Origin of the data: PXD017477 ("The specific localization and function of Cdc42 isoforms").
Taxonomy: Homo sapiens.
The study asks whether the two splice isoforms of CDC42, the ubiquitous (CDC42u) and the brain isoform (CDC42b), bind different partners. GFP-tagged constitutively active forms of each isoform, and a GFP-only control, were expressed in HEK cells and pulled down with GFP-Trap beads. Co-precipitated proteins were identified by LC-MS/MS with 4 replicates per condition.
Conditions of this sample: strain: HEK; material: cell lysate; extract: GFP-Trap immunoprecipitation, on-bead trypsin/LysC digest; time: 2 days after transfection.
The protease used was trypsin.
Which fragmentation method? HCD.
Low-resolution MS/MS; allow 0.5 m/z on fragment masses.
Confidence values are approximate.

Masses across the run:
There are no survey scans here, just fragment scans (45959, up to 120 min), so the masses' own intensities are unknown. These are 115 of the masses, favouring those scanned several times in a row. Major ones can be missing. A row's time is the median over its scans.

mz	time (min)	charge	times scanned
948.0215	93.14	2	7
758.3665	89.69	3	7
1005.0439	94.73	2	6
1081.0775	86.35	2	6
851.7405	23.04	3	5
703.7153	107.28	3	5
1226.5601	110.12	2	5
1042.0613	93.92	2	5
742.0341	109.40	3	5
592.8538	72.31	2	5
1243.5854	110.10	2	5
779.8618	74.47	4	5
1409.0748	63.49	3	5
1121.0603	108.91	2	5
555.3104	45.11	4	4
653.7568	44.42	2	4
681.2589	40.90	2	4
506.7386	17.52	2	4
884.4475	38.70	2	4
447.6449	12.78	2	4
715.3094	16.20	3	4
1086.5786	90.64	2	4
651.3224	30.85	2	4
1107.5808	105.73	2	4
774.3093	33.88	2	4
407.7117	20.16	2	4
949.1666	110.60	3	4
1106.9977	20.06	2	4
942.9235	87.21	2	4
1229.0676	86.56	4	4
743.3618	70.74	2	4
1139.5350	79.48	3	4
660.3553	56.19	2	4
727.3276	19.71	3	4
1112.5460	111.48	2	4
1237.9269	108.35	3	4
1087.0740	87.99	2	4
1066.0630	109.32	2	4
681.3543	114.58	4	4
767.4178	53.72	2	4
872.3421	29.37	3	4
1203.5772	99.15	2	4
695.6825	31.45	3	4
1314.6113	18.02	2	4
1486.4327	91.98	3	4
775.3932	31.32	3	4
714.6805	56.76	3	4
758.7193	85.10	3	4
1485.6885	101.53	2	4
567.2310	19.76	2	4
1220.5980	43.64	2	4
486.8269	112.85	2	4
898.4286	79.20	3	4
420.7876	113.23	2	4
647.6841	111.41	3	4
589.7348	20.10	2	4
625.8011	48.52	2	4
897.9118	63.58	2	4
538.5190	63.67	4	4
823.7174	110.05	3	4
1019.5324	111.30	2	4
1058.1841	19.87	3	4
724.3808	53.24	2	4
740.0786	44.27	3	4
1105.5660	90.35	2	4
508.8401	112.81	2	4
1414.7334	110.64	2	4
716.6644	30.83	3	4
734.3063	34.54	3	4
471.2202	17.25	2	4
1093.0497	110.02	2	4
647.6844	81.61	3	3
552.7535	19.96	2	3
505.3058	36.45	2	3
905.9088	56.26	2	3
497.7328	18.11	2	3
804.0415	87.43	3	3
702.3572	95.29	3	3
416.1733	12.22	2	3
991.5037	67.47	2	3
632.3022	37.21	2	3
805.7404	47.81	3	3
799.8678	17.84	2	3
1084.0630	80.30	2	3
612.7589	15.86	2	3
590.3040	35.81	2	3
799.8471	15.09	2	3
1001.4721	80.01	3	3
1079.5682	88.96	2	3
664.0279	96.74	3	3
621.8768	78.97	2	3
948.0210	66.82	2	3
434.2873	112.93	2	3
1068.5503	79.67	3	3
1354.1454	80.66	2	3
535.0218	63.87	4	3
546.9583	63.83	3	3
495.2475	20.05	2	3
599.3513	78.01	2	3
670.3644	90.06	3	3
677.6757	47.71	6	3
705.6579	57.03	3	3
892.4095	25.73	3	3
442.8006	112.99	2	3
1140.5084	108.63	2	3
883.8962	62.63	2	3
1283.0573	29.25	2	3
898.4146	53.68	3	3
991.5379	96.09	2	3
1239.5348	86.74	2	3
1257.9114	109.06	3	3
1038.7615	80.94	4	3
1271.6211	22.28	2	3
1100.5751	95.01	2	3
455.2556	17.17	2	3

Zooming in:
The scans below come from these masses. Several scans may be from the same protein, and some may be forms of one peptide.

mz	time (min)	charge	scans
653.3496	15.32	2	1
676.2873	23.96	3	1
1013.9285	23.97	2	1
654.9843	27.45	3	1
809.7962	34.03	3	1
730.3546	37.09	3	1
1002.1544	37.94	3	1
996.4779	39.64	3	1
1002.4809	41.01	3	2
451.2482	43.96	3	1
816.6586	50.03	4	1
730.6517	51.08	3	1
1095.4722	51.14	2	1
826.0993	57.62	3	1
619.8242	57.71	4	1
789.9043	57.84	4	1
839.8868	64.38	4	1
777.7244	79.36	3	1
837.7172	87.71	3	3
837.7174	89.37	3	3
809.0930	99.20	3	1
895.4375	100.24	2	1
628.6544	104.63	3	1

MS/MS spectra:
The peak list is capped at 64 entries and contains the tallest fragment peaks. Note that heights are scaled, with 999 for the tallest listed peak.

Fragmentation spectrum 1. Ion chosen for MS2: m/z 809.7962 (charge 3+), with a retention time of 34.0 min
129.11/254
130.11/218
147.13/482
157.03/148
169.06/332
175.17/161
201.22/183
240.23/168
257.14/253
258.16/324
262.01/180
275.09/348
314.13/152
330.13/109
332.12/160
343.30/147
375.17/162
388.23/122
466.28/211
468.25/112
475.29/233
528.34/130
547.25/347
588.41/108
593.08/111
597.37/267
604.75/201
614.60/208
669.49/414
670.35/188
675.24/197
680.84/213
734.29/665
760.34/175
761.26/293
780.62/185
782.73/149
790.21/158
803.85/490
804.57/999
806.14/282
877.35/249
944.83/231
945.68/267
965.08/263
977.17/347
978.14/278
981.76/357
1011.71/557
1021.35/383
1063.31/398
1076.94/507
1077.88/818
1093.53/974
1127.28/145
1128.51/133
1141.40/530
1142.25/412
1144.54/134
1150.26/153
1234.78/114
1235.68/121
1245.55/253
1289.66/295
Marked peaks: 147.13 is y1 | 275.09 is y2 | 388.23 is y3 | 475.29 is y4 | 588.41 is y5 | 675.24 is y6 | 1234.78 is y11 | 343.30 is b3 | 597.37 is b11++ | 877.35 is b16++ | 977.17 is b18++ | 680.84 is b19+++ | 1076.94 is b20++ | 1141.40 is b21++ | 761.26 is b21+++ | 257.14 is y2-H2O | 1127.28 is y21-H2O++ | 1011.71 is b19-H2O++ | 129.11 is a1 or y1-H2O | 803.85 is parent-H2O+++
Rank 1: RGEVVEAKPARPVTVYSISLQK (90%)
Source protein: Pseudouridylate synthase TRUB1 (TRUB1, Q8WWH5)

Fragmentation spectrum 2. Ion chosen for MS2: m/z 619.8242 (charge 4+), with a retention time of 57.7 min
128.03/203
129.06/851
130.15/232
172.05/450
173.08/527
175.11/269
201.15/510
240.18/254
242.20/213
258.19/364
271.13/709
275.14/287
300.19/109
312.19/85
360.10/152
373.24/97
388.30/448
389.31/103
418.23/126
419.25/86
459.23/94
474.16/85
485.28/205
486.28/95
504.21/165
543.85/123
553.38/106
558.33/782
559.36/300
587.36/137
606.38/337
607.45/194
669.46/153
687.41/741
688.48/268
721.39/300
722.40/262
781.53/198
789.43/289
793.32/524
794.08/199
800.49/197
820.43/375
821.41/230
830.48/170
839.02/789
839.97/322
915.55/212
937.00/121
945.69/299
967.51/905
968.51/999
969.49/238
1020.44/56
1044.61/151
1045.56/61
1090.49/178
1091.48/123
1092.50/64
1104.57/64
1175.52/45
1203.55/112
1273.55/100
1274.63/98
Marked peaks: 275.14 is y2 | 388.30 is y3 | 558.33 is y5 | 687.41 is y6 | 800.49 is y7 | 915.55 is y8 | 1044.61 is y9 | 1273.55 is y11 | 945.69 is y16++ | 793.32 is y20+++ | 201.15 is b2 | 459.23 is b4 | 587.36 is b5 | 1090.49 is b9 | 1203.55 is b10 | 781.53 is b13++ | 839.02 is b14++ | 129.06 is y1-H2O | 258.19 is y2-NH3 | 669.46 is y6-H2O | 312.19 is b3-H2O | 173.08 is a2 | 389.31 is y3 13C | 559.36 is y5 13C | 688.48 is y6 13C | 1045.56 is y9 13C | 1091.48 is b9 13C | 1274.63 is y11 13C
Rank 1: VTEEKPYDKITQEDIEGILQK (99%)
Source protein: Pseudouridylate synthase TRUB1 (TRUB1, Q8WWH5)

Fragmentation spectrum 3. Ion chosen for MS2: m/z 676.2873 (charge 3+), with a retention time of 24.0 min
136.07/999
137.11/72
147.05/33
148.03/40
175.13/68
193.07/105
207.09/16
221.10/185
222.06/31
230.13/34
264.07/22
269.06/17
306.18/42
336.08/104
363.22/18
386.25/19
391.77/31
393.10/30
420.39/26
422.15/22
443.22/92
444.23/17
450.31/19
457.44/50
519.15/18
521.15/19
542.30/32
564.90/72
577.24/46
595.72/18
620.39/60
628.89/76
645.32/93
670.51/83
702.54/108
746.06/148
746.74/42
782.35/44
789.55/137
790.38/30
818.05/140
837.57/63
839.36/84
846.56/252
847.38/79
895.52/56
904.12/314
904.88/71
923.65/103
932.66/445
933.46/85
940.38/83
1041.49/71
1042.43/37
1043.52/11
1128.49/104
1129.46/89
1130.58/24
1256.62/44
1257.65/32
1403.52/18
Marked peaks: 175.13 is y1 | 306.18 is y2 | 443.22 is y3 | 542.30 is y4 | 645.32 is y5 | 782.35 is y6 | 391.77 is y6++ | 839.36 is y7 | 420.39 is y7++ | 940.38 is y8 | 1041.49 is y9 | 1128.49 is y10 | 1256.62 is y11 | 628.89 is y11++ | 702.54 is y12++ | 746.06 is y13++ | 789.55 is y14++ | 818.05 is y15++ | 846.56 is y16++ | 904.12 is y17++ | 932.66 is y18++ | 221.10 is b2 | 336.08 is b3 | 393.10 is b4 | 923.65 is y18-H2O++ | 193.07 is a2 | 422.15 is a5 | 670.51 is parent-H2O+++ | 136.07 is imm Y | 444.23 is y3 13C | 1042.43 is y9 13C | 1129.46 is y10 13C | 1257.65 is y11 13C
Rank 1: YGDGGSSFQSTTGHCVHMR (90%)
Source protein: Heterogeneous nuclear ribonucleoprotein H2 (HNRNPH2, P55795)

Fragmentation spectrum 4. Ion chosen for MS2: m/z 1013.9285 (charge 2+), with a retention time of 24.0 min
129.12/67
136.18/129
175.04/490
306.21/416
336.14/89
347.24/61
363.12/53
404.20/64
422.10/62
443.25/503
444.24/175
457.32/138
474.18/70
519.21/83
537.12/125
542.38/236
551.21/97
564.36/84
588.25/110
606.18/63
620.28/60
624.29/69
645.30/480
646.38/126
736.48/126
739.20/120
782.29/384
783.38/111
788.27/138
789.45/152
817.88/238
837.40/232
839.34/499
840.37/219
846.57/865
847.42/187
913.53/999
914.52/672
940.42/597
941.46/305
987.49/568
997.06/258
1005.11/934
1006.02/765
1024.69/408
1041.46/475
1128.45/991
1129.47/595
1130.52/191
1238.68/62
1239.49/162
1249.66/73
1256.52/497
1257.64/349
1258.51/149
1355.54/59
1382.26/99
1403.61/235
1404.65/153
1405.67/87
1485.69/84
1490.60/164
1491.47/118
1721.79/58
The same neutral mass as scan 3, at another charge and at about the same time. Recurring here: scan 3's y7, y8, y9, y10, y11, y14++, y15++ and y16++.
Marked peaks: 175.04 is y1 | 306.21 is y2 | 443.25 is y3 | 542.38 is y4 | 645.30 is y5 | 782.29 is y6 | 839.34 is y7 | 940.42 is y8 | 1041.46 is y9 | 1128.45 is y10 | 1256.52 is y11 | 1403.61 is y12 | 1490.60 is y13 | 789.45 is y14++ | 817.88 is y15++ | 846.57 is y16++ | 336.14 is b3 | 537.12 is b6 | 624.29 is b7 | 1485.69 is b15 | 1721.79 is b17 | 1238.68 is y11-H2O | 1239.49 is y11-NH3 | 837.40 is y16-H2O++ | 519.21 is b6-H2O | 606.18 is b7-H2O | 422.10 is a5 | 1005.11 is parent-H2O++ | 444.24 is y3 13C | 646.38 is y5 13C | 783.38 is y6 13C | 840.37 is y7 13C | 941.46 is y8 13C | 1129.47 is y10 13C | 1257.64 is y11 13C | 1404.65 is y12 13C | 1491.47 is y13 13C
Rank 1: YGDGGSSFQSTTGHCVHMR (90%)
Source protein: Heterogeneous nuclear ribonucleoprotein H2 (HNRNPH2, P55795)

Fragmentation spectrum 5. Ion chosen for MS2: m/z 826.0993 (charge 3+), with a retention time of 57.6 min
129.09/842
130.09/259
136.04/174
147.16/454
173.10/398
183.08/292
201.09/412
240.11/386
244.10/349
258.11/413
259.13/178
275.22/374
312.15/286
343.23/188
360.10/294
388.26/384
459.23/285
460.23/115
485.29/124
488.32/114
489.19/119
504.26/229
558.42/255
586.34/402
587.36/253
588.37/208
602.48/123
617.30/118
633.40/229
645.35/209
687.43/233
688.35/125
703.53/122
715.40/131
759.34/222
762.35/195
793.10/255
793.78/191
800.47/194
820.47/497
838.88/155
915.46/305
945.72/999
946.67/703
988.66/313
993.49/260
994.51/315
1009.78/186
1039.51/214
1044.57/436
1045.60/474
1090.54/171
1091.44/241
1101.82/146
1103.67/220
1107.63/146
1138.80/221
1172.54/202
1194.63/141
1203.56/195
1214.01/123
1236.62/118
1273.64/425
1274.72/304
The same neutral mass as scan 2, in a different charge state and at about the same time. Shared peaks include scan 2's y5, y6, y7, y8, y9, y11, y16++ and y20+++.
Marked peaks: 147.16 is y1 | 275.22 is y2 | 388.26 is y3 | 558.42 is y5 | 687.43 is y6 | 800.47 is y7 | 915.46 is y8 | 1044.57 is y9 | 1172.54 is y10 | 1273.64 is y11 | 945.72 is y16++ | 1009.78 is y17++ | 1138.80 is y19++ | 793.10 is y20+++ | 201.09 is b2 | 459.23 is b4 | 1090.54 is b9 | 1203.56 is b10 | 602.48 is b10++ | 838.88 is b14++ | 988.66 is b17++ | 1101.82 is b19++ | 129.09 is y1-H2O | 258.11 is y2-NH3 | 183.08 is b2-H2O | 312.15 is b3-H2O | 173.10 is a2 | 820.47 is parent-H2O+++ | 136.04 is imm Y | 460.23 is b4 13C | 688.35 is y6 13C | 1274.72 is y11 13C
Rank 1: VTEEKPYDKITQEDIEGILQK (99%)
Source protein: Pseudouridylate synthase TRUB1 (TRUB1, Q8WWH5)

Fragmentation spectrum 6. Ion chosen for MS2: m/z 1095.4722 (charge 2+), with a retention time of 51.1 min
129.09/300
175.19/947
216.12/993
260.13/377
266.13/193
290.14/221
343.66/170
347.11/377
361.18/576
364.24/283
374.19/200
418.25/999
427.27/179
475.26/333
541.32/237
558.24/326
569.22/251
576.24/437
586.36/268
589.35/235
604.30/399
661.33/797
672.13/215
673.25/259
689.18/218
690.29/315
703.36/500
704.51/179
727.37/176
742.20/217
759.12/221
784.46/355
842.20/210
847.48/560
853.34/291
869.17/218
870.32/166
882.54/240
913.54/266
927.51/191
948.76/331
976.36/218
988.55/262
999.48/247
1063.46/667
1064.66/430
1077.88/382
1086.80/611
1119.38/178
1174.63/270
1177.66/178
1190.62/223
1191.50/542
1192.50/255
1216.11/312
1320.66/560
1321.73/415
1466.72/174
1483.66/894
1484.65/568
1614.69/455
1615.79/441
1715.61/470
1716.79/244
Marked peaks: 175.19 is y1 | 290.14 is y2 | 418.25 is y3 | 604.30 is y4 | 661.33 is y5 | 847.48 is y6 | 976.36 is y7 | 1063.46 is y8 | 1191.50 is y9 | 1320.66 is y10 | 1483.66 is y11 | 742.20 is y11++ | 1614.69 is y12 | 1715.61 is y13 | 216.12 is b2 | 347.11 is b3 | 475.26 is b4 | 576.24 is b5 | 870.32 is b7 | 999.48 is b8 | 586.36 is y4-H2O | 1466.72 is y11-NH3 | 913.54 is y14-H2O++ | 558.24 is b5-H2O | 689.18 is b6-H2O | 690.29 is b6-NH3 | 853.34 is b7-NH3 | 1086.80 is parent-H2O++ | 1192.50 is y9 13C | 1321.73 is y10 13C | 1484.65 is y11 13C | 1615.79 is y12 13C | 1716.79 is y13 13C
Rank 1: TNMQTMYEQSEWGWKDR (99%)
Source protein: N-alpha-acetyltransferase 40 (NAA40, Q86UY6)

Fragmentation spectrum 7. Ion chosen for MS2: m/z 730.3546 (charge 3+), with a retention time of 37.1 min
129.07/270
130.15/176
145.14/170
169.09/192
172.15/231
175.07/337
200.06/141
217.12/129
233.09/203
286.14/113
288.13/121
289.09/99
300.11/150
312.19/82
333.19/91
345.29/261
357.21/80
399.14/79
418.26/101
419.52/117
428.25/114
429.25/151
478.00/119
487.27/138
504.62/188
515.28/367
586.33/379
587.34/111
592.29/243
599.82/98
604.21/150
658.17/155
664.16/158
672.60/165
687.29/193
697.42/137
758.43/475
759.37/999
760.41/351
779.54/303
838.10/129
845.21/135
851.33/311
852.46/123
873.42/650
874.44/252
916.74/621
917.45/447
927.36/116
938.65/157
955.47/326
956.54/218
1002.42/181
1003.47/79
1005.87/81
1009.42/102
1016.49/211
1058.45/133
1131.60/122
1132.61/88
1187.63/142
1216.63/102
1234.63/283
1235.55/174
Marked peaks: 175.07 is y1 | 288.13 is y2 | 345.29 is y3 | 515.28 is y5 | 586.33 is y6 | 758.43 is y8 | 873.42 is y9 | 1002.42 is y10 | 1131.60 is y11 | 1234.63 is y12 | 845.21 is y17++ | 759.37 is b8 | 955.47 is b10 | 1058.45 is b11 | 1187.63 is b12 | 838.10 is b17++ | 169.09 is b2-NH3 | 587.34 is y6 13C | 760.41 is b8 13C | 874.44 is y9 13C | 956.54 is b10 13C | 1003.47 is y10 13C | 1132.61 is y11 13C | 1235.55 is y12 13C
Rank 1: KGVSQTGTPVCEEDGDAGLGIR (90%)
Source protein: TP53-binding protein 1 (TP53BP1, Q12888)

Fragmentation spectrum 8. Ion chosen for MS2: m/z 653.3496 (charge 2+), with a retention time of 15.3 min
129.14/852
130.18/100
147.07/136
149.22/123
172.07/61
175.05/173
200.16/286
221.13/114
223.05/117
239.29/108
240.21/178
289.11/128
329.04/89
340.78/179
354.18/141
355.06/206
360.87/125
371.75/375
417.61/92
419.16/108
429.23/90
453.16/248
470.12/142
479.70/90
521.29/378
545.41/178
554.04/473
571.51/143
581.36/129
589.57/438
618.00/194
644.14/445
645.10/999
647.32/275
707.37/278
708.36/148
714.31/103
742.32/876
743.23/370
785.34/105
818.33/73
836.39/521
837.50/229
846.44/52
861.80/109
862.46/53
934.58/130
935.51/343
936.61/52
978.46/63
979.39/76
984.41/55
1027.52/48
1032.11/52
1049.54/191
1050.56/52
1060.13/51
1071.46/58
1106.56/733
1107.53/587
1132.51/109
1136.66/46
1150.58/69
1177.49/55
Marked peaks: 147.07 is y1 | 521.29 is y4 | 707.37 is y6 | 836.39 is y7 | 935.51 is y8 | 1049.54 is y9 | 1106.56 is y10 | 554.04 is y10++ | 618.00 is y11++ | 200.16 is b2 | 785.34 is b8 | 129.14 is y1-H2O | 818.33 is y7-H2O | 239.29 is b3-H2O | 240.21 is b3-NH3 | 354.18 is b4-NH3 | 453.16 is b5-NH3 | 581.36 is b6-H2O | 172.07 is a2 | 644.14 is parent-H2O++ | 708.36 is y6 13C | 837.50 is y7 13C | 936.61 is y8 13C | 1050.56 is y9 13C | 1107.53 is y10 13C
Rank 1: AKGNVEADAFRK (99%)
Source protein: F-box only protein 22 (FBXO22, Q8NEZ5)

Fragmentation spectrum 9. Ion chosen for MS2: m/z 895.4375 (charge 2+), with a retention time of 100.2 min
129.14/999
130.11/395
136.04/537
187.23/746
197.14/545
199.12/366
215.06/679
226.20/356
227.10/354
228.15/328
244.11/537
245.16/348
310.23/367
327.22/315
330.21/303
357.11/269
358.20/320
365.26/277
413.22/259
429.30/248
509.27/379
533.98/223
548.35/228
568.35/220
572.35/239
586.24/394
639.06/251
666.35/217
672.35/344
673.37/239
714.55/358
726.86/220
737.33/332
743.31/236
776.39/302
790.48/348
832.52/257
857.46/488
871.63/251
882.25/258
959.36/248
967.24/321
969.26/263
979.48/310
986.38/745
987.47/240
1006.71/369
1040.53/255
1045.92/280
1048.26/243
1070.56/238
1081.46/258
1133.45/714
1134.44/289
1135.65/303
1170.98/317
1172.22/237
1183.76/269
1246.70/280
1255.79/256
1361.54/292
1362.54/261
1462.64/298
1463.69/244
Marked peaks: 365.26 is y3 | 509.27 is y5 | 672.35 is y6 | 743.31 is y7 | 857.46 is y8 | 986.38 is y9 | 1133.45 is y10 | 1246.70 is y11 | 1361.54 is y12 | 1462.64 is y13 | 215.06 is b2 | 429.30 is b4 | 129.14 is y1-H2O | 197.14 is b2-H2O | 310.23 is b3-H2O | 187.23 is a2 | 136.04 is imm Y | 987.47 is y9 13C | 1134.44 is y10 13C | 1362.54 is y12 13C | 1463.69 is y13 13C
Rank 1: ITLTDLFENAYGSSMK (99%)
Source protein: Rho GTPase-activating protein SYDE2 (SYDE2, Q5VT97)

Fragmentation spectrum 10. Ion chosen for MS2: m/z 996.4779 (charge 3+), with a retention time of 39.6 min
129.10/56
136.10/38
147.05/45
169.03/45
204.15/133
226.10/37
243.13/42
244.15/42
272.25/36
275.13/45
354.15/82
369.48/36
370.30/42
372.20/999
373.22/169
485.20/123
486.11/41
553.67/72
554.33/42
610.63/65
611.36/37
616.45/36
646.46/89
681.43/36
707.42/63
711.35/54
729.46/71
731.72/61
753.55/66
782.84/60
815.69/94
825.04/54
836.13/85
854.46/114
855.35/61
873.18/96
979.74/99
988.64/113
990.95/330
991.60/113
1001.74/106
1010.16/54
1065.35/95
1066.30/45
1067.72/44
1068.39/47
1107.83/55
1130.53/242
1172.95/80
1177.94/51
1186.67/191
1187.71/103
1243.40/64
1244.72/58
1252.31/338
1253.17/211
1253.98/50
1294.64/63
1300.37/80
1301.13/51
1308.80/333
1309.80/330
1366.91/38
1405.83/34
Marked peaks: 147.05 is y1 | 204.15 is y2 | 275.13 is y3 | 372.20 is y4 | 485.20 is y5 | 616.45 is y6 | 729.46 is y7 | 1186.67 is y11 | 136.10 is b3++ | 707.42 is b8 | 854.46 is b9 | 991.60 is b10 | 646.46 is b13++ | 815.69 is b17++ | 873.18 is b18++ | 1001.74 is b21++ | 1065.35 is b22++ | 1252.31 is b25++ | 1308.80 is b26++ | 129.10 is y1-H2O | 354.15 is b8++ or y4-H2O | 373.22 is y4 13C | 486.11 is y5 13C | 855.35 is b9 13C | 1187.71 is y11 13C
Rank 1: GRGGPPGQFHDNANGGQ(-nh3)NGTVQEIMIPAGK (30%); alternatively GRGGPPGQFHDNANGGQN(-nh3)GTVQEIMIPAGK (20%); alternatively GRGGPPGQFHDNAN(-nh3)GGQNGTVQEIMIPAGK (15%); alternatively GRGGPPGQFHDNANGGQNGTVQ(-nh3)EIMIPAGK (10%); alternatively other (25%)
These differ only in where the modification sits.
Source protein: Far upstream element-binding protein 2 (KHSRP, Q92945), if the peptide is right

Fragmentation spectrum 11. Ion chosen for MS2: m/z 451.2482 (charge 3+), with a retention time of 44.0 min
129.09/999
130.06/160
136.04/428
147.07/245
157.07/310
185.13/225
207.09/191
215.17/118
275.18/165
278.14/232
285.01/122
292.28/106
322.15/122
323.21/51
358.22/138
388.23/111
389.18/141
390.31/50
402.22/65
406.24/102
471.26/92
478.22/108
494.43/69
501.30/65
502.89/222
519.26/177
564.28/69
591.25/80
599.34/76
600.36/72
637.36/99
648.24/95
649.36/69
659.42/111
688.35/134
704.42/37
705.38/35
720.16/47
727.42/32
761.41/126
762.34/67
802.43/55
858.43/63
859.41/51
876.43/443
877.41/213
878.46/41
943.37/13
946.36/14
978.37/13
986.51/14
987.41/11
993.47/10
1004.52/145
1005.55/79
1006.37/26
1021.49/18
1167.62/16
Marked peaks: 147.07 is y1 | 278.14 is y2 | 406.24 is y3 | 519.26 is y4 | 648.24 is y5 | 761.41 is y6 | 876.43 is y7 | 1004.52 is y8 | 502.89 is y8++ | 1167.62 is y9 | 185.13 is b2 | 591.25 is b5 | 704.42 is b6 | 129.09 is y1-H2O | 388.23 is y3-H2O | 389.18 is y3-NH3 | 501.30 is y4-H2O | 858.43 is y7-H2O | 157.07 is a2 | 136.04 is imm Y | 390.31 is y3-NH3 13C | 762.34 is y6 13C | 877.41 is y7 13C | 1005.55 is y8 13C
Rank 1: LAYKDLEIQMK (99%)
Source protein: ADP-ribosylation factor GTPase-activating protein 3 (ARFGAP3, Q9NP61)

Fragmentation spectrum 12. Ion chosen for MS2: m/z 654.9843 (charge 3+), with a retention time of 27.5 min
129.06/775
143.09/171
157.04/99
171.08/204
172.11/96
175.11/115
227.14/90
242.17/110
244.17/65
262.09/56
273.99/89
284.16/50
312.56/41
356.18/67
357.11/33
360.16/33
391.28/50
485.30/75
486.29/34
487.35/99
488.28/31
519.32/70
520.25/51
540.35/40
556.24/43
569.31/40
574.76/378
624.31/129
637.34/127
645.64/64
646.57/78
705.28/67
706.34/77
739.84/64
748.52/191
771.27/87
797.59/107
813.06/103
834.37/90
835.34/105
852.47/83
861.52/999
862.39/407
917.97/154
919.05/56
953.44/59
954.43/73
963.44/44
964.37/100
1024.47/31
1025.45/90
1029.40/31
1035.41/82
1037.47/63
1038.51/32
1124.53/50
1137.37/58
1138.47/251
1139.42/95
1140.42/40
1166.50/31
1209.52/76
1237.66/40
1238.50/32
Marked peaks: 487.35 is y4 | 624.31 is y5 | 771.27 is y6 | 1037.47 is y8 | 519.32 is y8++ | 1166.50 is y9 | 1237.66 is y10 | 748.52 is y12++ | 813.06 is y13++ | 861.52 is y14++ | 574.76 is y14+++ | 917.97 is y15++ | 242.17 is b2 | 797.59 is b7 | 1029.40 is b9 | 129.06 is y1-H2O | 227.14 is y2-NH3 | 488.28 is y4 13C | 1038.51 is y8 13C | 1238.50 is y10 13C
Rank 1: KLPEEEAECYFHSRPK (90%)
Source protein: Pyridoxine-5'-phosphate oxidase (PNPO, Q9NVS9)

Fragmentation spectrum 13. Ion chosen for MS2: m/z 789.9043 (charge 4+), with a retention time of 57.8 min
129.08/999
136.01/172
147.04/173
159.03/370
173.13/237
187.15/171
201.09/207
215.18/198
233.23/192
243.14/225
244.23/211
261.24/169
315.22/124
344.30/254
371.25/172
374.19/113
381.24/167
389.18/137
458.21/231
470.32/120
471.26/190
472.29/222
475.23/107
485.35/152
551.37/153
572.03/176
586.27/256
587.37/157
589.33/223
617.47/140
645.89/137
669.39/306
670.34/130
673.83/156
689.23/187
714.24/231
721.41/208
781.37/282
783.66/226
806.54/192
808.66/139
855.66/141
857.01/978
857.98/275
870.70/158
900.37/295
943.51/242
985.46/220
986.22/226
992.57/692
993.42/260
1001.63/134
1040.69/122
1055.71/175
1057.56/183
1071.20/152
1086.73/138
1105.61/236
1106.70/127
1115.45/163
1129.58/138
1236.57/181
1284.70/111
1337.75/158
Marked peaks: 147.04 is y1 | 374.19 is y4 | 471.26 is y5 | 943.51 is y9 | 472.29 is y9++ | 1057.56 is y10 | 808.66 is y16++ | 857.01 is y17++ | 714.24 is y20+++ | 900.37 is y26+++ | 201.09 is b2 | 458.21 is b4 | 589.33 is b5 | 1129.58 is b11 | 129.08 is y1-H2O | 669.39 is b6-NH3 | 173.13 is a2 | 806.54 is y8 or b15++ | 159.03 is imm W | 670.34 is b6-NH3 13C
Rank 1: SLKEMPDTGGLWKPASSAEINHSFTPGLGK selected as M+1 (98%)
Source protein: Uncharacterized protein KIAA1671 (KIAA1671, Q9BY89)

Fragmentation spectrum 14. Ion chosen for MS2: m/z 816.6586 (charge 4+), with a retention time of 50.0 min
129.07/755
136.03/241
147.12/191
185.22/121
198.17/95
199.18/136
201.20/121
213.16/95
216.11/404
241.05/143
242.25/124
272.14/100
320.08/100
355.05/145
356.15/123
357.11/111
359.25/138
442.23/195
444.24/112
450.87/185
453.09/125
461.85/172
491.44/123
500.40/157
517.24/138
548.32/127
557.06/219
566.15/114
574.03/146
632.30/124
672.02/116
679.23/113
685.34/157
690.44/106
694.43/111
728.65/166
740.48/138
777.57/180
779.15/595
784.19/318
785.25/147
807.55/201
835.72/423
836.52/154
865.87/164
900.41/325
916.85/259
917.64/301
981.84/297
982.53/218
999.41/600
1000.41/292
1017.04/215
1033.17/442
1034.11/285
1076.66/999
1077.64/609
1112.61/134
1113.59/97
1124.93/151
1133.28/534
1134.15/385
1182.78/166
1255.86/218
Marked peaks: 147.12 is y1 | 359.25 is y3 | 672.02 is y11++ | 779.15 is y13++ | 835.72 is y14++ | 916.85 is y15++ | 981.84 is y16++ | 1033.17 is y17++ | 1076.66 is y18++ | 1133.28 is y19++ | 1182.78 is y20++ | 1017.04 is y26+++ | 216.11 is b2 | 442.23 is b4 | 900.41 is b8 | 450.87 is b8++ | 999.41 is b9 | 500.40 is b9++ | 1112.61 is b10 | 557.06 is b10++ | 129.07 is y1-H2O | 198.17 is b2-H2O | 136.03 is imm Y | 1000.41 is b9 13C | 1113.59 is b10 13C
Rank 1: SKPESNEQVLSCEYITLNEPKREDDVIK (90%)
Source protein: Pseudouridylate synthase TRUB1 (TRUB1, Q8WWH5)

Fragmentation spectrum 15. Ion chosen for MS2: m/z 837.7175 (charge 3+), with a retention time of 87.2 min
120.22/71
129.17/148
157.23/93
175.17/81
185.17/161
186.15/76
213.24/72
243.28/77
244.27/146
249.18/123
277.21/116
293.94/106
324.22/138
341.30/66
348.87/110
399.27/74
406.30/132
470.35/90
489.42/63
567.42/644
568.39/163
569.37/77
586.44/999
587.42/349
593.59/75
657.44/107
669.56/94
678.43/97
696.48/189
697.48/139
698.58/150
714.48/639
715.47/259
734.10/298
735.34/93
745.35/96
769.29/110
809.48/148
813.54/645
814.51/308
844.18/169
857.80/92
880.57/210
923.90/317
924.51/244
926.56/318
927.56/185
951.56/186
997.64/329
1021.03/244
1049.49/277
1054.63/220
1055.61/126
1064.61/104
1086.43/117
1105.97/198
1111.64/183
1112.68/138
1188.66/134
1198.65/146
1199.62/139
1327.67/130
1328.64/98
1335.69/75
Marked peaks: 175.17 is y1 | 1086.43 is y17++ | 341.30 is b3 | 997.64 is b16++ | 324.22 is b3-NH3
Rank 1: KPDCYYSIGRENYNQYDLNR (90%)
Source protein: Carboxypeptidase M (CPM, P14384)

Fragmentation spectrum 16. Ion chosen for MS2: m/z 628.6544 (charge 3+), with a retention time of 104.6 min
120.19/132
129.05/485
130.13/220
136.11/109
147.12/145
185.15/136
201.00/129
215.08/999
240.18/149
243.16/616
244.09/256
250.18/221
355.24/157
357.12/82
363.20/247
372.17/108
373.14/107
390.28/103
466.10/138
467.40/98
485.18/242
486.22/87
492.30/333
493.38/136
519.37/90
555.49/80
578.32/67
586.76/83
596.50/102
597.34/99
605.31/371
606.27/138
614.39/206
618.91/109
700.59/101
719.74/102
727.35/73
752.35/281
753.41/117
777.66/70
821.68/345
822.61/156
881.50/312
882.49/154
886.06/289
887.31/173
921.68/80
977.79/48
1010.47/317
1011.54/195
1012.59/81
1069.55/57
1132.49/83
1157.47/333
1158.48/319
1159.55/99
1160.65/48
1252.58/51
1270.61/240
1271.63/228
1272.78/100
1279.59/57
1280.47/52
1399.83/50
Marked peaks: 147.12 is y1 | 250.18 is y2 | 363.20 is y3 | 492.30 is y4 | 605.31 is y5 | 752.35 is y6 | 881.50 is y7 | 1010.47 is y8 | 1157.47 is y9 | 1270.61 is y10 | 821.68 is y13++ | 886.06 is y14++ | 243.16 is b2 | 357.12 is b3 | 614.39 is b5 | 727.35 is b6 | 1132.49 is b9 | 1279.59 is b10 | 129.05 is y1-H2O | 1252.58 is y10-H2O | 215.08 is a2 | 120.19 is imm F | 493.38 is y4 13C | 606.27 is y5 13C | 753.41 is y6 13C | 882.49 is y7 13C | 1011.54 is y8 13C | 1271.63 is y10 13C | 1280.47 is b10 13C
Rank 1: LENEKLFEEFLELCK (90%)
Source protein: Death domain-associated protein 6 (DAXX, Q9UER7)

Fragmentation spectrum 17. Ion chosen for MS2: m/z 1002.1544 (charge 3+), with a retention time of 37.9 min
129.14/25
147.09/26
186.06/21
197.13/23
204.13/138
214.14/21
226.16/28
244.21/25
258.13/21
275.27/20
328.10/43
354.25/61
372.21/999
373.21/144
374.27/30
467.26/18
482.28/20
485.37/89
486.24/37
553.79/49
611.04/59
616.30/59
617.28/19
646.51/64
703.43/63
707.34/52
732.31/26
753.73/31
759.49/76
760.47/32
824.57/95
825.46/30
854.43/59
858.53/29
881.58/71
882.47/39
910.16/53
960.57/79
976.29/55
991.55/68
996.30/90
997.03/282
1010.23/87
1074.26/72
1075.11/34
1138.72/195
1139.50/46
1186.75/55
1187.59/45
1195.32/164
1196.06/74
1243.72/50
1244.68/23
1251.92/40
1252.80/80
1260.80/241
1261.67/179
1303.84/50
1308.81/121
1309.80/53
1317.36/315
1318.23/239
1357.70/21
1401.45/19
Marked peaks: 147.09 is y1 | 204.13 is y2 | 275.27 is y3 | 372.21 is y4 | 485.37 is y5 | 616.30 is y6 | 858.53 is y8 | 1186.75 is y11 | 1243.72 is y12 | 1357.70 is y13 | 214.14 is b2 | 328.10 is b4 | 707.34 is b8 | 854.43 is b9 | 991.55 is b10 | 553.79 is b11++ | 611.04 is b12++ | 646.51 is b13++ | 703.43 is b14++ | 824.57 is b17++ | 881.58 is b18++ | 910.16 is b19++ | 960.57 is b20++ | 1010.23 is b21++ | 1074.26 is b22++ | 1138.72 is b23++ | 1195.32 is b24++ | 1260.80 is b25++ | 1317.36 is b26++ | 258.13 is y3-NH3 | 467.26 is y5-H2O | 197.13 is b2-NH3 | 996.30 is parent-H2O+++ | 373.21 is y4 13C | 486.24 is y5 13C | 617.28 is y6 13C | 1187.59 is y11 13C | 1244.68 is y12 13C
Rank 1: GRGGPPGQFHDNANGGQNGTVQEIMIPAGK (99%)
Source protein: Far upstream element-binding protein 2 (KHSRP, Q92945)

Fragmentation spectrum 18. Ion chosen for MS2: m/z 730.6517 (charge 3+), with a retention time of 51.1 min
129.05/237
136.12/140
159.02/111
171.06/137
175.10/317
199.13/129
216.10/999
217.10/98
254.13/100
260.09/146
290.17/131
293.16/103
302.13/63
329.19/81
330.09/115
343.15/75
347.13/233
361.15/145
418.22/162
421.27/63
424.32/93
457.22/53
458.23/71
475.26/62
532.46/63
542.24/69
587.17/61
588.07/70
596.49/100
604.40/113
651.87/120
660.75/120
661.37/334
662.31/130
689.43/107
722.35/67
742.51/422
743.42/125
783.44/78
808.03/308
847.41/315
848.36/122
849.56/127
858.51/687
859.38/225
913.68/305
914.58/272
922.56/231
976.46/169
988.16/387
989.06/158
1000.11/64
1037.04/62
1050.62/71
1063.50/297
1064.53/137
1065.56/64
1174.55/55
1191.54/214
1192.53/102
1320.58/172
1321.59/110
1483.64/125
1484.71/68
Same neutral mass as scan 6, in a different charge state and at about the same time. Recurring here: scan 6's y5, y6, y7, y8, y9, y10, y11 and y11++.
Marked peaks: 175.10 is y1 | 290.17 is y2 | 418.22 is y3 | 604.40 is y4 | 661.37 is y5 | 847.41 is y6 | 424.32 is y6++ | 976.46 is y7 | 1063.50 is y8 | 532.46 is y8++ | 1191.54 is y9 | 596.49 is y9++ | 1320.58 is y10 | 660.75 is y10++ | 1483.64 is y11 | 742.51 is y11++ | 808.03 is y12++ | 858.51 is y13++ | 922.56 is y14++ | 988.16 is y15++ | 216.10 is b2 | 347.13 is b3 | 475.26 is b4 | 1174.55 is y9-NH3 | 651.87 is y10-H2O++ | 849.56 is y13-H2O++ | 199.13 is b2-NH3 | 329.19 is b3-H2O | 330.09 is b3-NH3 | 457.22 is b4-H2O | 458.23 is b4-NH3 | 136.12 is imm Y | 159.02 is imm W | 662.31 is y5 13C | 848.36 is y6 13C | 1064.53 is y8 13C | 1192.53 is y9 13C | 1321.59 is y10 13C | 1484.71 is y11 13C
Rank 1: TNMQTMYEQSEWGWKDR (99%)
Source protein: N-alpha-acetyltransferase 40 (NAA40, Q86UY6)

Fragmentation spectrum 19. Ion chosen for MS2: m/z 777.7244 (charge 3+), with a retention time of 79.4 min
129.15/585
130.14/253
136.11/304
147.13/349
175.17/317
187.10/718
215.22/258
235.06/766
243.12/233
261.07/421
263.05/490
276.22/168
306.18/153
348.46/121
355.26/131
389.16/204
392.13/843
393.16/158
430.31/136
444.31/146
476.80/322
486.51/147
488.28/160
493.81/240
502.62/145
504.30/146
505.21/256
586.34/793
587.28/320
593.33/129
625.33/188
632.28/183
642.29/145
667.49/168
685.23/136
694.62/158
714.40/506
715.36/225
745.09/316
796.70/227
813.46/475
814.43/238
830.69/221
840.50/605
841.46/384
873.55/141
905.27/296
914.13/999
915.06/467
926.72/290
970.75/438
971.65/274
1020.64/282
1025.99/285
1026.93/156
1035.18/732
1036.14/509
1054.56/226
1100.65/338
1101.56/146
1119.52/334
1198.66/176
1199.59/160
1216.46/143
Marked peaks: 147.13 is y1 | 276.22 is y2 | 389.16 is y3 | 504.30 is y4 | 632.28 is y5 | 873.55 is y7 | 1020.64 is y8 | 1119.52 is y9 | 840.50 is y14++ | 914.13 is y15++ | 970.75 is y16++ | 1035.18 is y17++ | 1100.65 is y18++ | 263.05 is b2 | 392.13 is b3 | 505.21 is b4 | 129.15 is y1-H2O | 1025.99 is y17-H2O++ | 235.06 is a2 | 393.16 is b3 13C
Rank 1: MMEIFSETKDVFQLKDLEK (99%)
Source protein: Meiotic nuclear division protein 1 homolog (MND1, Q9BWT6)

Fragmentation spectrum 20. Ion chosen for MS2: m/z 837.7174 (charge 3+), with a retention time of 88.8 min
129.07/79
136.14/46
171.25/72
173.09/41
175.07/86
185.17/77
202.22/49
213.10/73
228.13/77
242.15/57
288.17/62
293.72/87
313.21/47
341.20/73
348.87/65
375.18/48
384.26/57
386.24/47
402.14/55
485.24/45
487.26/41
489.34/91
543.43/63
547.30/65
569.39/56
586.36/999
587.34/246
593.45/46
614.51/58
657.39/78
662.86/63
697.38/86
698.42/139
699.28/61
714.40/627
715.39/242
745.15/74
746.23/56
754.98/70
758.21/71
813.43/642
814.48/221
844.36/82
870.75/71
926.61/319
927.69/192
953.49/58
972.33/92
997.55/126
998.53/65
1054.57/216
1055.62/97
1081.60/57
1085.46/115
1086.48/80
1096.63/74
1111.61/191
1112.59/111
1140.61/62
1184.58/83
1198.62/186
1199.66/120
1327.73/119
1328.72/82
Marked peaks: 175.07 is y1 | 402.14 is y3 | 1085.46 is y8 | 543.43 is y8++ | 341.20 is b3 | 171.25 is b3++ | 384.26 is y3-H2O | 313.21 is a3 | 136.14 is imm Y | 1086.48 is y8 13C
Rank 1: KPDCYYSIGRENYNQYDLNR (90%)
Source protein: Carboxypeptidase M (CPM, P14384)

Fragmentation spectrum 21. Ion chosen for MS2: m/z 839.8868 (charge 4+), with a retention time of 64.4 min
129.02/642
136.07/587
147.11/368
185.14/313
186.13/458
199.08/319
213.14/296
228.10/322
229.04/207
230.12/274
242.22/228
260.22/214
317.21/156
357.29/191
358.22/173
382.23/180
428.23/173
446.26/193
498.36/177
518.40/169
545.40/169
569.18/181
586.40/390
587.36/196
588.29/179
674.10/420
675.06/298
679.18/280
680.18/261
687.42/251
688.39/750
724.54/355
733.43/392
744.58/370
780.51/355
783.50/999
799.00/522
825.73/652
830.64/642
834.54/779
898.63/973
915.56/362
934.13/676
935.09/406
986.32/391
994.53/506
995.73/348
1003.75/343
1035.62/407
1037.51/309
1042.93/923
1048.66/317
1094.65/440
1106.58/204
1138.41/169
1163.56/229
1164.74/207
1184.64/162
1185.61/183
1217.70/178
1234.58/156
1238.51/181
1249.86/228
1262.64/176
Marked peaks: 147.11 is y1 | 260.22 is y2 | 783.50 is y9 | 1035.62 is y11 | 518.40 is y11++ | 1106.58 is y12 | 799.00 is y18++ | 834.54 is y19++ | 934.13 is y22++ | 1138.41 is y26++ | 994.53 is y32+++ | 213.14 is b2 | 679.18 is b6 | 242.22 is y2-H2O | 185.14 is a2 | 898.63 is y10 or y21++ | 136.07 is imm Y
Rank 1: DPYCLSYHCASHLAGAAAASASCAHDPAAAAAALK (90%)
Source protein: Zinc finger protein 503 (ZNF503, Q96F45)

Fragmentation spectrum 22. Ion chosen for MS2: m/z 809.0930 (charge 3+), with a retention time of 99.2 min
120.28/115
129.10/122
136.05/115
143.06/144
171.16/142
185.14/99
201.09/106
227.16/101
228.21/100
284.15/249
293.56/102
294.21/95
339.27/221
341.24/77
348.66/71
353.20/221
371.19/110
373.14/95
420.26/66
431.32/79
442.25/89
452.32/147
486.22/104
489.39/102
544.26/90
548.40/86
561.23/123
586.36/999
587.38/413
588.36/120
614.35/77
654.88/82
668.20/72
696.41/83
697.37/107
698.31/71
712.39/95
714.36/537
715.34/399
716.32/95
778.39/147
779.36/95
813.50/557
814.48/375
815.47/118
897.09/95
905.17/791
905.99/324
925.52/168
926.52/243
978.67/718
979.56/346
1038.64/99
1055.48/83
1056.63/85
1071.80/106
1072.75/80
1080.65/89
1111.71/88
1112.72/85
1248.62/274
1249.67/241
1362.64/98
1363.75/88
Marked peaks: 420.26 is y4 | 548.40 is y5 | 339.27 is y6++ | 778.39 is y7 | 925.52 is y8 | 1038.64 is y9 | 1248.62 is y11 | 1362.64 is y12 | 905.17 is y16++ | 978.67 is y17++ | 1071.80 is y19++ | 171.16 is b2 | 284.15 is b3 | 371.19 is b4 | 714.36 is b7 | 1111.71 is b20++ | 129.10 is y1-H2O | 353.20 is b4-H2O | 452.32 is b5-H2O | 696.41 is b7-H2O | 143.06 is a2 | 442.25 is a5 | 136.05 is imm Y | 779.36 is y7 13C | 1249.67 is y11 13C | 1363.75 is y12 13C
Rank 1: GLLSVFPADYNPLLFTEKESGK (99%)
Source protein: DNA repair and recombination protein RAD54B (RAD54B, Q9Y620)

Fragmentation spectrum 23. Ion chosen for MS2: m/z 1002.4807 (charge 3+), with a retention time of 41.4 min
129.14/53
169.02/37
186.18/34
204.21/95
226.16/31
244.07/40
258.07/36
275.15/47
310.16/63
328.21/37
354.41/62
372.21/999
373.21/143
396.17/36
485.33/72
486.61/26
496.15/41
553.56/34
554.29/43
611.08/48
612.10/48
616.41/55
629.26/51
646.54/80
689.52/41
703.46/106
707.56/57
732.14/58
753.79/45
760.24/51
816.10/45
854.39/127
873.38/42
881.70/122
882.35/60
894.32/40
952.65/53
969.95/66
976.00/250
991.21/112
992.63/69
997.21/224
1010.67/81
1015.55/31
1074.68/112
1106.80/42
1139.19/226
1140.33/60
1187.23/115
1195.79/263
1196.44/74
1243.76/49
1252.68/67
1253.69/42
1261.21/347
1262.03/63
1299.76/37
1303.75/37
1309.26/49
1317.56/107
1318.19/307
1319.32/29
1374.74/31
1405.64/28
Compared with scan 17, this peptide measures about 0.98 Da heavier. The peaks in common include that scan's b25++, b26++, y2, y3, y4, y5, y6 and y12.
Marked peaks: 204.21 is y2 | 275.15 is y3 | 372.21 is y4 | 485.33 is y5 | 616.41 is y6 | 1243.76 is y12 | 328.21 is b4 | 854.39 is b9 | 1405.64 is b14 | 703.46 is b14++ | 760.24 is b16++ | 881.70 is b18++ | 1010.67 is b21++ | 1074.68 is b22++ | 1139.19 is b23++ | 1195.79 is b24++ | 1261.21 is b25++ | 1317.56 is b26++ | 129.14 is y1-H2O | 310.16 is b4-H2O | 1187.23 is b24-NH3++ | 373.21 is y4 13C
Rank 1: GRGGPPGQFHDNANGGQN(deam)GTVQEIMIPAGK (85%); alternatively GRGGPPGQFHDNANGGQ(deam)NGTVQEIMIPAGK (10%)
These differ only in where the modification sits.
Source protein: Far upstream element-binding protein 2 (KHSRP, Q92945)

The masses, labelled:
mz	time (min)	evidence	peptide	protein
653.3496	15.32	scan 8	AKGNVEADAFRK	FBXO22
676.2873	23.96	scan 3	YGDGGSSFQSTTGHCVHMR	HNRNPH2
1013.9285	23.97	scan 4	YGDGGSSFQSTTGHCVHMR	HNRNPH2
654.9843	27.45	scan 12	KLPEEEAECYFHSRPK	PNPO
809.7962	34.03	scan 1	RGEVVEAKPARPVTVYSISLQK	TRUB1
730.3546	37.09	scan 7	KGVSQTGTPVCEEDGDAGLGIR	TP53BP1
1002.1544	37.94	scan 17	GRGGPPGQFHDNANGGQNGTVQEIMIPAGK	KHSRP
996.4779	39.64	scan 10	GRGGPPGQFHDNANGGQ(-nh3)NGTVQEIMIPAGK (only a guess)	KHSRP, if the peptide is right
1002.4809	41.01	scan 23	GRGGPPGQFHDNANGGQN(deam)GTVQEIMIPAGK (site uncertain)	KHSRP
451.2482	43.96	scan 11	LAYKDLEIQMK	ARFGAP3
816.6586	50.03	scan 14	SKPESNEQVLSCEYITLNEPKREDDVIK	TRUB1
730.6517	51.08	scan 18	TNMQTMYEQSEWGWKDR	NAA40
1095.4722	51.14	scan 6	TNMQTMYEQSEWGWKDR	NAA40
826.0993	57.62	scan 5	VTEEKPYDKITQEDIEGILQK	TRUB1
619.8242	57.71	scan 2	VTEEKPYDKITQEDIEGILQK	TRUB1
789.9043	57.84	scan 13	SLKEMPDTGGLWKPASSAEINHSFTPGLGK selected as M+1	KIAA1671
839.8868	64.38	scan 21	DPYCLSYHCASHLAGAAAASASCAHDPAAAAAALK	ZNF503
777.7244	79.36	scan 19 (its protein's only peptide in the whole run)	MMEIFSETKDVFQLKDLEK	MND1 (rests on one peptide)
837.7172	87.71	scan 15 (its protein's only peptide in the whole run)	KPDCYYSIGRENYNQYDLNR	CPM (rests on one peptide)
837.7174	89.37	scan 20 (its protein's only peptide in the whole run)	KPDCYYSIGRENYNQYDLNR	CPM (rests on one peptide)
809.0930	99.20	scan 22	GLLSVFPADYNPLLFTEKESGK	RAD54B
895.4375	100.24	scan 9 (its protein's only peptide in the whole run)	ITLTDLFENAYGSSMK	SYDE2 (rests on one peptide)
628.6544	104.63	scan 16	LENEKLFEEFLELCK	DAXX

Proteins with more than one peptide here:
- Scans 1, 2, 5 and 14: 3 peptides of Pseudouridylate synthase TRUB1 (TRUB1, Q8WWH5). These scans cover residues 168-188, 216-237 and 320-347 of its 349 residues.